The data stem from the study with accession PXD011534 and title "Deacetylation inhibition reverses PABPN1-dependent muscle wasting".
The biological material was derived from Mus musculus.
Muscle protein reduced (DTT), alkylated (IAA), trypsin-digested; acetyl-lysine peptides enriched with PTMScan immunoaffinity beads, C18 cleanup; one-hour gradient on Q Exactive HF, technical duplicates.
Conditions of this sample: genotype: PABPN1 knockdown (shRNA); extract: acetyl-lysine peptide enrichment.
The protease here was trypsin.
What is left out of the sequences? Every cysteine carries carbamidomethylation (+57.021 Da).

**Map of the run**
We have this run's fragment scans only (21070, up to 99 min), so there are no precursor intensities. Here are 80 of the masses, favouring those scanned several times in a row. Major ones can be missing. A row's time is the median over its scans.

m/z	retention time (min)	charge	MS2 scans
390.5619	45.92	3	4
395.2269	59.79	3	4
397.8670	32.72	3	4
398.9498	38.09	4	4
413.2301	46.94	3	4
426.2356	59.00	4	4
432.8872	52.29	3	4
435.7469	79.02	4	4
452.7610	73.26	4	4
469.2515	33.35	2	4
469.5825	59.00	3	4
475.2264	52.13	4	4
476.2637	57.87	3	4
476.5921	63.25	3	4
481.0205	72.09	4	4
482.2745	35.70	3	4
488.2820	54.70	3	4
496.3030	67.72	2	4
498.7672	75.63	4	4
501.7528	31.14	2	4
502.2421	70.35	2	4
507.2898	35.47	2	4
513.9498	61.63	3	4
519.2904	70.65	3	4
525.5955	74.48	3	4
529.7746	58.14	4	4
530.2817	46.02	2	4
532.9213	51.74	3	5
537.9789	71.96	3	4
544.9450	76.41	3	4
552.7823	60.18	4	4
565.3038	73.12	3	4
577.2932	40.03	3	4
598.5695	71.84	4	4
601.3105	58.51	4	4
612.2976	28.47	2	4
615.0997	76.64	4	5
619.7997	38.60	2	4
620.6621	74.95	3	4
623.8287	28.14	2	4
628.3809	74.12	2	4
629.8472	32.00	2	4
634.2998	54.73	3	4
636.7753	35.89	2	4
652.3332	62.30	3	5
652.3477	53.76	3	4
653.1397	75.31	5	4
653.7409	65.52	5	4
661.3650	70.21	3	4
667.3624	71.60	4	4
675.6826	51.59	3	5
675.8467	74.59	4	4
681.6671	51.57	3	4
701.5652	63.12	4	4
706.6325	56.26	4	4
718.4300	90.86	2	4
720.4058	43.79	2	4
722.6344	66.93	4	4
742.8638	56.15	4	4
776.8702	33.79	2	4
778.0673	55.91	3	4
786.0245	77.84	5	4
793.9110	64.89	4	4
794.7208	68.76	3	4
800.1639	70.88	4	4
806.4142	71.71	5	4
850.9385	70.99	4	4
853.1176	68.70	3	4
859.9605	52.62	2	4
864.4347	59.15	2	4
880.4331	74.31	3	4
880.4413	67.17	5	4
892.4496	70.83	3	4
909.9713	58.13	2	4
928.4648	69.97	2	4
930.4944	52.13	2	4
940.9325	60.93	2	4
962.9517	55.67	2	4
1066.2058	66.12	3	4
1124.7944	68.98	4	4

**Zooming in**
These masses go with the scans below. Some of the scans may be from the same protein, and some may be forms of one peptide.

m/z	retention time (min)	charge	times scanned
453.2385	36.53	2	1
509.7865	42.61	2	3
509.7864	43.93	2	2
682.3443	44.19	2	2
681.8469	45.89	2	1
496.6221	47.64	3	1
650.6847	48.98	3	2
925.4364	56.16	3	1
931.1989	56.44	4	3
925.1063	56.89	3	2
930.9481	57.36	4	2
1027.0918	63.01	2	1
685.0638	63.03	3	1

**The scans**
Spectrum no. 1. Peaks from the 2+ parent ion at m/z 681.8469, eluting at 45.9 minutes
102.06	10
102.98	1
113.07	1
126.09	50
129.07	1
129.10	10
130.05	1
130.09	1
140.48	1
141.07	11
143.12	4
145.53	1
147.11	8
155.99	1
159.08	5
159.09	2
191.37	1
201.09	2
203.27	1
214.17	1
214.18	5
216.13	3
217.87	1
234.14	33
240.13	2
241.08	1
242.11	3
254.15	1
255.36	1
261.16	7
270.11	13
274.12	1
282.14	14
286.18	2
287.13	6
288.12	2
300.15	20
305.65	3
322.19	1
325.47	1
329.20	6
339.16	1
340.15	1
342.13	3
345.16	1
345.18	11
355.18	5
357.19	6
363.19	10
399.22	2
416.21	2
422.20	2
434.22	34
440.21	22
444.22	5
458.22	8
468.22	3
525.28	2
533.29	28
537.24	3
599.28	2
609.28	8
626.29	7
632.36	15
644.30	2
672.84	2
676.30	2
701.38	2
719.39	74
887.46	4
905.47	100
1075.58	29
Peptide call: GTEK[+42.0106]WSVVAESK
Confidence: 0.99
Assignments: 102.06 Imm-E, 126.09 Imm-K(ac)-NH3, 129.10 y(1)-H2O, 130.09 y(1)-NH3, 141.07 b(2)-H2O, 143.12 Imm-K(ac), 147.11 y(1), 159.08 b(2), 159.09 Imm-W, 201.09 internal AE, 216.13 y(2)-H2O, 234.14 y(2), 270.11 b(3)-H2O, 274.12 internal WS, 282.14 internal EK[+42.0106]-H2O, 286.18 internal SVV, 288.12 b(3), 300.15 internal EK[+42.0106], 329.20 internal K[+42.0106]W-CO, 345.18 y(3)-H2O, 357.19 internal K[+42.0106]W, 363.19 y(3), 399.22 internal VVAE, 416.21 y(4)-H2O, 434.22 y(4), 440.21 b(4)-H2O, 444.22 internal K[+42.0106]WS, 458.22 b(4), 533.29 y(5), 626.29 b(5)-H2O, 632.36 y(6), 644.30 b(5), 672.84 prec-H2O++, 701.38 y(7)-H2O, 719.39 y(7), 887.46 y(8)-H2O, 905.47 y(8), 1075.58 y(9)

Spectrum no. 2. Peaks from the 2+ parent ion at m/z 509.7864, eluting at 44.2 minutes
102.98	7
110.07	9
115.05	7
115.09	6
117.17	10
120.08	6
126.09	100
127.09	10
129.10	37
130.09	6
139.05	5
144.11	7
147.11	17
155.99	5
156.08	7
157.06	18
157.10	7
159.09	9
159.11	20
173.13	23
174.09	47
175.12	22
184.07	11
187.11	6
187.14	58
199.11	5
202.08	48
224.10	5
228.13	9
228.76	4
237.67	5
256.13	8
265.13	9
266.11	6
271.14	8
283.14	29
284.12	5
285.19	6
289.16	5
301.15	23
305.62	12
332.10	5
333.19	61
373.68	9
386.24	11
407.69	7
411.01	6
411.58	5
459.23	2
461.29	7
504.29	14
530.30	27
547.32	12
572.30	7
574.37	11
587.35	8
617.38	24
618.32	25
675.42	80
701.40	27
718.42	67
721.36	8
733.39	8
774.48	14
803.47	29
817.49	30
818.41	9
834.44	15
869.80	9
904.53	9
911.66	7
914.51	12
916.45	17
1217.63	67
Peptide call: NSVTLK[+43.0058]WK
Confidence: 0.90
Assignments: 129.10 y(1)-H2O, 130.09 y(1)-NH3, 147.11 y(1), 159.09 Imm-W, 174.09 a(2), 184.07 b(2)-H2O, 202.08 b(2), 283.14 b(3)-H2O, 284.12 b(3)-NH3, 301.15 b(3), 333.19 y(2), 386.24 internal TLK[+43.0058], 504.29 y(3), 617.38 y(4), 701.40 y(5)-NH3, 718.42 y(5), 817.49 y(6), 904.53 y(7)

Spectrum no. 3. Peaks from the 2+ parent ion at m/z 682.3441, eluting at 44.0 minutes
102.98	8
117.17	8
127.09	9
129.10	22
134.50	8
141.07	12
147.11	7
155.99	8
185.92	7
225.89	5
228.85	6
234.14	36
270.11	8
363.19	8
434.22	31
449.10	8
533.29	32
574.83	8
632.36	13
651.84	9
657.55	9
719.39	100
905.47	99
Peptide call: GTEK[+42.0106]WSVVAESK as its M+1 isotope
Confidence: 0.99
Assignments: 129.10 y(1)-H2O, 141.07 b(2)-H2O, 147.11 y(1), 234.14 y(2), 270.11 b(3)-H2O, 363.19 y(3), 434.22 y(4), 533.29 y(5), 632.36 y(6), 719.39 y(7), 905.47 y(8)

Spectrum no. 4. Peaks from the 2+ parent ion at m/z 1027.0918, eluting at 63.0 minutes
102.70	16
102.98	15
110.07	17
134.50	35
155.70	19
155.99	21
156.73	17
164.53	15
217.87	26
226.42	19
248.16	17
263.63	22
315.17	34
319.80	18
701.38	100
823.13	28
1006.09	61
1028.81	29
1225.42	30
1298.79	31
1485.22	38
Peptide call: NSILWVK[+42.0106]LNKIPIQDTK as its M+1 isotope
Confidence: 0.35
Alternative assignments: NSILWVKLNK[+42.0106]IPIQDTK as its M+1 isotope, 0.20
The peaks do not settle the modification site.
Assignments for the leading candidate: 248.16 y(2), 315.17 b(3), 701.38 y(6)

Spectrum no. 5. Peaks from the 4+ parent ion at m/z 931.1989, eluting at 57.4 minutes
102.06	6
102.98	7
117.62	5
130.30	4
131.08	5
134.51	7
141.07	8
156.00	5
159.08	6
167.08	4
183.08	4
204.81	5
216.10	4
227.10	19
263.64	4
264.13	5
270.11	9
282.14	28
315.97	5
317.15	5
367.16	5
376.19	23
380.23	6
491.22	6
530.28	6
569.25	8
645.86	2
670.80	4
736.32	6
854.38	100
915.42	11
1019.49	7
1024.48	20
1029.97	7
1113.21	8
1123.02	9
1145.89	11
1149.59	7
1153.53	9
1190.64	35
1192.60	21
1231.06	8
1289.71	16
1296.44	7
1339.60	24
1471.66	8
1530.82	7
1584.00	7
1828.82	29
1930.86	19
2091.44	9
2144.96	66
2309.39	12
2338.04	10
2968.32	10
Peptide call: ASEPPSPPGKVTLTDVSQTSASLMWEK[+43.0058]PEHDGGSR
Confidence: 0.35
Assignments: 102.06 Imm-E, 131.08 a(2), 141.07 b(2)-H2O, 159.08 b(2), 264.13 internal PPS-H2O, 270.11 b(3)-H2O, 282.14 internal PPS, 317.15 internal SQT, 367.16 b(4)-H2O, 376.19 y(4), 380.23 internal PPGK, 491.22 y(5), 569.25 b(6), 670.80 y(11)++, 736.32 y(12)++, 854.38 y(8), 915.42 y(16)++, 1019.49 y(28)+++, 1029.97 y(18)++, 1113.21 y(31)+++, 1123.02 y(20)++, 1231.06 y(22)++, 1471.66 y(12), 1930.86 y(17)

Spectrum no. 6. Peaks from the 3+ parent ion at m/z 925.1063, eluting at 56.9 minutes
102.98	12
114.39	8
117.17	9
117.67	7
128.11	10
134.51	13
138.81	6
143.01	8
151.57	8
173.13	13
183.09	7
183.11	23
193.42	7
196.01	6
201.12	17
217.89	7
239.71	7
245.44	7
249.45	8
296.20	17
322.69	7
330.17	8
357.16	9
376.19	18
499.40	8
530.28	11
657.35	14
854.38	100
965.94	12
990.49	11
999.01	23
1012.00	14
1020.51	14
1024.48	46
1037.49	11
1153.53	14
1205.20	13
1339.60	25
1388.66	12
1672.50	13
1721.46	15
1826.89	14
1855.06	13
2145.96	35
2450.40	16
Peptide call: VTLTDVSQTSASLMWEK[+42.0106]PEHDGGSR
Confidence: 0.90
Assignments: 173.13 a(2), 183.11 b(2)-H2O, 201.12 b(2), 296.20 b(3)-H2O, 330.17 internal LTD, 376.19 y(4), 530.28 b(5), 854.38 y(8), 1024.48 y(9), 1153.53 y(10), 1339.60 y(11)

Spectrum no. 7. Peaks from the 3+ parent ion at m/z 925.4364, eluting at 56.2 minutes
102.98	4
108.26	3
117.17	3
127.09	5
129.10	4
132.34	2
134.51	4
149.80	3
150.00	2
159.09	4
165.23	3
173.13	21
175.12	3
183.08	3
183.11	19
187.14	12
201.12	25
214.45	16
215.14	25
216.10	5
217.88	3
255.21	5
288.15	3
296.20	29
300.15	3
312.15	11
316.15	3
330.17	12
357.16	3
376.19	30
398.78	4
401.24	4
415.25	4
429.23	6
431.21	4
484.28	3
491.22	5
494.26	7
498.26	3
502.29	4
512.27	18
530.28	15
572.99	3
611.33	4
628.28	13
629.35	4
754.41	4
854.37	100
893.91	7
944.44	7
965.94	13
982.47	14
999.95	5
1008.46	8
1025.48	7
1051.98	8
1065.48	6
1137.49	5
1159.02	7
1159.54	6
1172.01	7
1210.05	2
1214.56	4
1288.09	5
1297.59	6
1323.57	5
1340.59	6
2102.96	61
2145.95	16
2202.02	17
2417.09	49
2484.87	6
Relative to scan 6, this peptide measures about 0.99 Da heavier. The peaks in common include scan 6's b(2), b(5), y(4) and y(8). Moved by the same mass: scan 6's y(9) to 1025.48, y(11) to 1340.59.
Peptide call: VTLTDVSQTSASLMWEK[+43.0058]PEHDGGSR
Confidence: 0.65
Assignments: 159.09 Imm-W, 173.13 a(2), 175.12 y(1), 183.11 b(2)-H2O, 187.14 internal TL-CO, 201.12 b(2), 215.14 internal TL, 216.10 internal SQ, 296.20 b(3)-H2O, 312.15 internal LTD-H2O, 316.15 internal TDV, 330.17 internal LTD, 376.19 y(4), 415.25 b(4), 429.23 internal LTDV, 431.21 internal LMW, 491.22 y(5), 502.29 a(5), 512.27 b(5)-H2O, 530.28 b(5), 611.33 b(6)-H2O, 628.28 y(6), 629.35 b(6), 854.37 y(8), 965.94 y(17)++, 1008.46 y(9)-NH3, 1025.48 y(9), 1137.49 y(10)-NH3, 1172.01 y(21)-NH3++, 1323.57 y(11)-NH3, 1340.59 y(11), 2145.95 y(19)

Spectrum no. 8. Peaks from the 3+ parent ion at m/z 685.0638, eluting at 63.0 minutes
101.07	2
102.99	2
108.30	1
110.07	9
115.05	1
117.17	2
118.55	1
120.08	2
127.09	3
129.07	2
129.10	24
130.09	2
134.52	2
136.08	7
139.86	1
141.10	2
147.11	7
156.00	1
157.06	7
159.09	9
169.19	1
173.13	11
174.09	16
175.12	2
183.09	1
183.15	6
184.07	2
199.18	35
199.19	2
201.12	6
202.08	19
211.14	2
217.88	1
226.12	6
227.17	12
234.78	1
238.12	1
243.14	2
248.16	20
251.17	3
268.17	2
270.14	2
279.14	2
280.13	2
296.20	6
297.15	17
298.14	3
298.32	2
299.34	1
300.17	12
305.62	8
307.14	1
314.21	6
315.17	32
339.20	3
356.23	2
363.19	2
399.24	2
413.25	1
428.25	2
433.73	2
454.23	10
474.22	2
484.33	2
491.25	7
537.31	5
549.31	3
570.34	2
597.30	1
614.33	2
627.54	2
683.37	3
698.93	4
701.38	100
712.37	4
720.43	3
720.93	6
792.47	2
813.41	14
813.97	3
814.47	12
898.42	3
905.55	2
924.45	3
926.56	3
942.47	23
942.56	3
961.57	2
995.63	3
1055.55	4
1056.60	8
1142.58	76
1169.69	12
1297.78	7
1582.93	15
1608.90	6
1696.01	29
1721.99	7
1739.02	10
Peptide call: NSILWVK[+43.0058]LNKIPIQDTK
Confidence: 0.80
Assignments: 101.07 Imm-Q, 129.10 y(1)-H2O, 130.09 y(1)-NH3, 147.11 y(1), 159.09 Imm-W, 173.13 internal SI-CO, 174.09 a(2), 183.15 internal IP-CO, 184.07 b(2)-H2O, 199.18 internal IL-CO, 201.12 internal SI, 202.08 b(2), 211.14 internal IP, 227.17 internal IL, 243.14 internal NK, 248.16 y(2), 296.20 internal SIL-H2O, 297.15 b(3)-H2O, 298.14 b(3)-NH3, 300.17 internal LW, 314.21 internal SIL, 315.17 b(3), 339.20 internal PIQ, 356.23 internal LNK, 363.19 y(3), 399.24 internal LWV, 413.25 internal ILW, 428.25 b(4), 454.23 internal PIQD, 474.22 y(4)-NH3, 491.25 y(4), 570.34 internal LWVK[+43.0058], 597.30 b(5)-NH3, 614.33 b(5), 683.37 y(6)-H2O, 701.38 y(6), 720.43 y(12)++, 814.47 y(7), 926.56 y(15)++, 942.56 y(8), 1056.60 y(9), 1169.69 y(10), 1608.90 y(13)-NH3, 1721.99 y(14)-NH3, 1739.02 y(14)

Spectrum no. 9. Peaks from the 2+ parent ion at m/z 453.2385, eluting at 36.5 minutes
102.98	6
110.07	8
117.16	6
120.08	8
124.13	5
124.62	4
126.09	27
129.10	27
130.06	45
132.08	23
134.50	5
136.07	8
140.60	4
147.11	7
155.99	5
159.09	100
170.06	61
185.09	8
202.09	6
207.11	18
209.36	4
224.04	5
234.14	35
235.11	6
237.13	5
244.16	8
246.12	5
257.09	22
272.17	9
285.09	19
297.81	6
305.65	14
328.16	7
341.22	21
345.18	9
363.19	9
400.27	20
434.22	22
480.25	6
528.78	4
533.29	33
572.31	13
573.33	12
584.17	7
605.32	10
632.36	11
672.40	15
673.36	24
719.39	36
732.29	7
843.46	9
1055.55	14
Relative to scan 1, the neutral mass is about 457.22 Da lighter. The peaks in common include scan 1's y(1), y(2), y(3), y(4), y(5), y(6) and y(7).
Peptide call: WSVVAESK
Confidence: 0.99
Assignments: 129.10 y(1)-H2O, 147.11 y(1), 159.09 Imm-W, 234.14 y(2), 246.12 a(2), 345.18 y(3)-H2O, 363.19 y(3), 434.22 y(4), 533.29 y(5), 632.36 y(6), 719.39 y(7)

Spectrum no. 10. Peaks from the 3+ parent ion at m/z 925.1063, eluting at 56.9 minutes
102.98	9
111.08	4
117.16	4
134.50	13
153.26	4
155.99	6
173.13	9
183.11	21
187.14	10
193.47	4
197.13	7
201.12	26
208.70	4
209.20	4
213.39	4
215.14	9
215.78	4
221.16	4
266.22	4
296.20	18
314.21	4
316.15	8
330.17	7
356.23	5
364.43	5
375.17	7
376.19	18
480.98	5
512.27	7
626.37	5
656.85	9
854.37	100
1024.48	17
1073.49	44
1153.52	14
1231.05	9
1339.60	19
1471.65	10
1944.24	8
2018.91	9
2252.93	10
Same precursor as scan 6 and at about the same time. The peaks in common include scan 6's b(2), y(4), y(8), y(9), y(10) and y(11).
Peptide call: VTLTDVSQTSASLMWEK[+42.0106]PEHDGGSR
Confidence: 0.90
Assignments: 173.13 a(2), 183.11 b(2)-H2O, 187.14 internal TL-CO, 197.13 internal TL-H2O, 201.12 b(2), 215.14 internal TL, 296.20 b(3)-H2O, 314.21 b(3), 316.15 internal TDV, 330.17 internal LTD, 376.19 y(4), 512.27 b(5)-H2O, 854.37 y(8), 1024.48 y(9), 1153.52 y(10), 1339.60 y(11)

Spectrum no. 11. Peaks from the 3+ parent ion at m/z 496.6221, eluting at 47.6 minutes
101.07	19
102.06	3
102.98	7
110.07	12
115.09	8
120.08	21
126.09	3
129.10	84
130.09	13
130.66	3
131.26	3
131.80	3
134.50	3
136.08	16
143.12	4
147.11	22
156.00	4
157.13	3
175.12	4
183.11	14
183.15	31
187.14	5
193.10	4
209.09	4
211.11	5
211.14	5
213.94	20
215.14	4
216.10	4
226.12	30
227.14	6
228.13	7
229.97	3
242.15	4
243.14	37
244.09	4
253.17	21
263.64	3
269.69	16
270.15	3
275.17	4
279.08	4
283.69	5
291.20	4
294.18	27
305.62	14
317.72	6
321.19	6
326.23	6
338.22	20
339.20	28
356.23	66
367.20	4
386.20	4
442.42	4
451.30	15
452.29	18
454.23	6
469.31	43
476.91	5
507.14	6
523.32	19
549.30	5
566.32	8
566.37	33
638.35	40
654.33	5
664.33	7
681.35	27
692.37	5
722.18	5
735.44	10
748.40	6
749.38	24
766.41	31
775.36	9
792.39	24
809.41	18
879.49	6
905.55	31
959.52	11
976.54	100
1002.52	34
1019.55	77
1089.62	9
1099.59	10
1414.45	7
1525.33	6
Peptide call: LNKIPIQDTK[+43.0058]FK
Confidence: 0.85
Assignments: 101.07 Imm-Q, 120.08 Imm-F, 129.10 y(1)-H2O, 130.09 y(1)-NH3, 147.11 y(1), 211.11 b(2)-NH3, 228.13 b(2), 275.17 b(5)-NH3++, 283.69 b(5)++, 294.18 y(2), 338.22 b(3)-H2O, 339.20 b(3)-NH3, 356.23 b(3), 451.30 b(4)-H2O, 452.29 b(4)-NH3, 454.23 internal PIQD, 469.31 b(4), 549.30 y(4)-NH3, 566.32 y(4), 566.37 b(5), 664.33 y(5)-NH3, 681.35 y(5), 792.39 y(6)-NH3, 809.41 y(6), 1002.52 y(8)-NH3, 1019.55 y(8)

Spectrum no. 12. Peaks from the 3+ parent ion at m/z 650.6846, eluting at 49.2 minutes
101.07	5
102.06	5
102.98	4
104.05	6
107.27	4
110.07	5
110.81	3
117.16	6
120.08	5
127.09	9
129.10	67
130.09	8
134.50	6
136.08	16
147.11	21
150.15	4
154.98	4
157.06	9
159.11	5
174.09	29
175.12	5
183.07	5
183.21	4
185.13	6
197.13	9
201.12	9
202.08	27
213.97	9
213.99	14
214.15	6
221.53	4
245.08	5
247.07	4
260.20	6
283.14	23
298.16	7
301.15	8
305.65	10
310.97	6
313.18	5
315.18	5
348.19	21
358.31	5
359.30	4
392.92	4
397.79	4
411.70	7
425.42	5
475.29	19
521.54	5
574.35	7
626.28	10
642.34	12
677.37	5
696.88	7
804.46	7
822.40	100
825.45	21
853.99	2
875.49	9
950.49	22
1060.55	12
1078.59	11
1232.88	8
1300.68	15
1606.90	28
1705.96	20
Peptide call: NSVTLK[+42.0106]WKKPVYDGGSK as its M+1 isotope
Confidence: 0.90
Alternative assignments: NSVTLKWK[+42.0106]KPVYDGGSK as its M+1 isotope, 0.10
The peaks do not settle the modification site.
Assignments for the leading candidate: 129.10 y(1)-H2O, 130.09 y(1)-NH3, 136.08 Imm-Y, 147.11 y(1), 174.09 a(2), 202.08 b(2), 283.14 b(3)-H2O, 301.15 b(3), 348.19 y(4), 411.70 y(8)++, 626.28 y(6), 822.40 y(8), 950.49 y(9), 1078.59 y(10)

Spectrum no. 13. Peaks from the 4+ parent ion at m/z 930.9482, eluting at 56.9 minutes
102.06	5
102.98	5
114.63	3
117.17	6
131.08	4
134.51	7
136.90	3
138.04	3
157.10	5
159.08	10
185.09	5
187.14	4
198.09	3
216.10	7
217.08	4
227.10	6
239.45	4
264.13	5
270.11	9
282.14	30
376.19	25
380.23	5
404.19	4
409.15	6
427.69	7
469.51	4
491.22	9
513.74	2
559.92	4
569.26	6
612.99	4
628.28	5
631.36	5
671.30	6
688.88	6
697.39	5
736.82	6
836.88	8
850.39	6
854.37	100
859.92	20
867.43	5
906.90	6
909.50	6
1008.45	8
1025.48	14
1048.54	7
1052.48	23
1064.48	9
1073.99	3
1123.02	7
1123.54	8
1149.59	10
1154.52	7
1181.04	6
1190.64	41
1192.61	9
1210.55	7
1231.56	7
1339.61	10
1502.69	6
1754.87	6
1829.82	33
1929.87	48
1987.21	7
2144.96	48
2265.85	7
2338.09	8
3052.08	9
Peptide call: ASEPPSPPGK[+42.0106]VTLTDVSQTSASLMWEKPEHDGGSR
Confidence: 0.50
Alternative assignments: ASEPPSPPGKVTLTDVSQTSASLMWEK[+42.0106]PEHDGGSR, 0.10
The peaks do not settle the modification site.
Assignments for the leading candidate: 102.06 Imm-E, 131.08 a(2), 264.13 internal PPS-H2O, 270.11 b(3)-H2O, 282.14 internal PPS, 376.19 y(4), 427.69 y(8)++, 491.22 y(5), 569.26 b(6), 628.28 y(6), 850.39 y(15)++, 854.37 y(8)

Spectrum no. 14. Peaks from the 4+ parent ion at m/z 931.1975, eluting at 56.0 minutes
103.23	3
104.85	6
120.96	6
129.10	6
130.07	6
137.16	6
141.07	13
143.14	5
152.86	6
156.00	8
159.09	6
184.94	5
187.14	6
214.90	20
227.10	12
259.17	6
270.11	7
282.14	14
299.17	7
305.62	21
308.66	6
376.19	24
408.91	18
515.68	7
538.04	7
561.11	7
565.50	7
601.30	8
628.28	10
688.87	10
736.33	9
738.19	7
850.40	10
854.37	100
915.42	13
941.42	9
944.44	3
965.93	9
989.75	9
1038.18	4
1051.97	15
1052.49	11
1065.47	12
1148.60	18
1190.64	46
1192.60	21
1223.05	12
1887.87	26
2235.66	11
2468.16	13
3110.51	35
Peptide call: ASEPPSPPGKVTLTDVSQTSASLMWEK[+43.0058]PEHDGGSR
Confidence: 0.30
Assignments: 141.07 b(2)-H2O, 159.09 Imm-W, 270.11 b(3)-H2O, 282.14 internal PPS, 376.19 y(4), 628.28 y(6), 736.33 y(12)++, 854.37 y(8), 915.42 y(16)++, 965.93 y(17)++, 1148.60 b(12)

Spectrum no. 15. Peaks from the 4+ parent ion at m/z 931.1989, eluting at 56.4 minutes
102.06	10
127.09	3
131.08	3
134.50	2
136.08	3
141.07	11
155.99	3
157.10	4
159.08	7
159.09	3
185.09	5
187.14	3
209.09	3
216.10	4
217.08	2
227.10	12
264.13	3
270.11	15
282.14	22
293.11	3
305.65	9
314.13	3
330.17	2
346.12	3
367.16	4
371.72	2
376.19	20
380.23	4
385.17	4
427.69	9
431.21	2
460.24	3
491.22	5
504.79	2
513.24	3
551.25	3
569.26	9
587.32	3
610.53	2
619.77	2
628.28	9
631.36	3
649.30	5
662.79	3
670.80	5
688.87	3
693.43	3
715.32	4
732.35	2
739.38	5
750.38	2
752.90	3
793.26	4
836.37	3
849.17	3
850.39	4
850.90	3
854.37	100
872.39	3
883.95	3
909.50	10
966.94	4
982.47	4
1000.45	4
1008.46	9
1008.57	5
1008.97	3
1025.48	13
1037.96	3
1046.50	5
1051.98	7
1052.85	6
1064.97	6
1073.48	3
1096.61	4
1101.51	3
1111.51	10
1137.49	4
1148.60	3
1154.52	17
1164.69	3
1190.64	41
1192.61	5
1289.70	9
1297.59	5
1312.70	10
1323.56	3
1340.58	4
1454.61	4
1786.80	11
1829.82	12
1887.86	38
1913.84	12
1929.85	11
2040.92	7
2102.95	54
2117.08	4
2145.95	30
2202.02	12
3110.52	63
Peptide call: ASEPPSPPGK[+42.0106]VTLTDVSQTSASLMWEKPEHDGGSR as its M+1 isotope
Confidence: 0.90
Assignments: 102.06 Imm-E, 131.08 a(2), 141.07 b(2)-H2O, 157.10 internal PS-CO, 159.08 b(2), 159.09 Imm-W, 185.09 internal PS, 209.09 internal EP-H2O, 216.10 internal SQ, 217.08 internal SE, 227.10 internal EP, 264.13 internal PPS-H2O, 270.11 b(3)-H2O, 282.14 internal PPS, 314.13 internal SEP, 330.17 internal LTD, 367.16 b(4)-H2O, 376.19 y(4), 385.17 b(4), 427.69 y(8)++, 431.21 internal LMW, 491.22 y(5), 551.25 b(6)-H2O, 569.26 b(6), 628.28 y(6), 649.30 y(11)++, 850.39 y(15)++, 854.37 y(8), 982.47 y(9), 1008.46 y(18)++, 1051.98 y(19)++, 1101.51 y(20)++, 1111.51 y(10), 1297.59 y(11), 1786.80 y(16), 1887.86 y(17), 2102.95 y(19), 2202.02 y(20)

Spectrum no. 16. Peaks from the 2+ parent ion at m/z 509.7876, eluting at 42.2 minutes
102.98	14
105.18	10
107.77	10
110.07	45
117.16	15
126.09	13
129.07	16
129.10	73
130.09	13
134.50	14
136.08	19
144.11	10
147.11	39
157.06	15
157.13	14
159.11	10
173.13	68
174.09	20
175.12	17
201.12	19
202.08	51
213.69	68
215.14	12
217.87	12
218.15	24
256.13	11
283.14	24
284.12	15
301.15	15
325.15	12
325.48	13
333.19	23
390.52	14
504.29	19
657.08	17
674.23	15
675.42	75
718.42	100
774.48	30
Peptide call: NSVTLK[+42.0106]WK as its M+1 isotope
Confidence: 0.95
Assignments: 126.09 Imm-K(ac)-NH3, 129.10 y(1)-H2O, 130.09 y(1)-NH3, 147.11 y(1), 174.09 a(2), 202.08 b(2), 283.14 b(3)-H2O, 284.12 b(3)-NH3, 301.15 b(3), 333.19 y(2)

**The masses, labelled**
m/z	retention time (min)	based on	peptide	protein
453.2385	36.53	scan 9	WSVVAESK	Ttn
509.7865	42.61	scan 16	NSVTLK[+42.0106]WK as its M+1 isotope	Ttn
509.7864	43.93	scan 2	NSVTLK[+43.0058]WK	Ttn
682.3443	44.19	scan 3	GTEK[+42.0106]WSVVAESK as its M+1 isotope	Ttn
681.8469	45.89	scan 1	GTEK[+42.0106]WSVVAESK	Ttn
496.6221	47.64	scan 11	LNKIPIQDTK[+43.0058]FK	Ttn
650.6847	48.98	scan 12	NSVTLK[+42.0106]WKKPVYDGGSK as its M+1 isotope (site uncertain)	Ttn
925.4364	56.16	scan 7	VTLTDVSQTSASLMWEK[+43.0058]PEHDGGSR (uncertain)	Ttn, if the peptide is right
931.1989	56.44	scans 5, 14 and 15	ASEPPSPPGK[+42.0106]VTLTDVSQTSASLMWEKPEHDGGSR as its M+1 isotope	Ttn
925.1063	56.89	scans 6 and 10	VTLTDVSQTSASLMWEK[+42.0106]PEHDGGSR	Ttn
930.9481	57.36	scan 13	ASEPPSPPGK[+42.0106]VTLTDVSQTSASLMWEKPEHDGGSR (only a guess)	Ttn, if the peptide is right
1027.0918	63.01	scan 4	NSILWVK[+42.0106]LNKIPIQDTK as its M+1 isotope (only a guess)	Ttn, if the peptide is right
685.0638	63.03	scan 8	NSILWVK[+43.0058]LNKIPIQDTK (uncertain)	Ttn, if the peptide is right

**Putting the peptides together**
- Scans 1, 2, 3, 6, 9, 10, 11, 12, 15 and 16: 7 peptides of Titin (Ttn, A2ASS6). These scans cover residues 25998-26032, 26044-26055, 26343-26354 and 26406-26422 of its 35213 residues. Scans 4, 5, 7, 8, 13 and 14 may belong here too.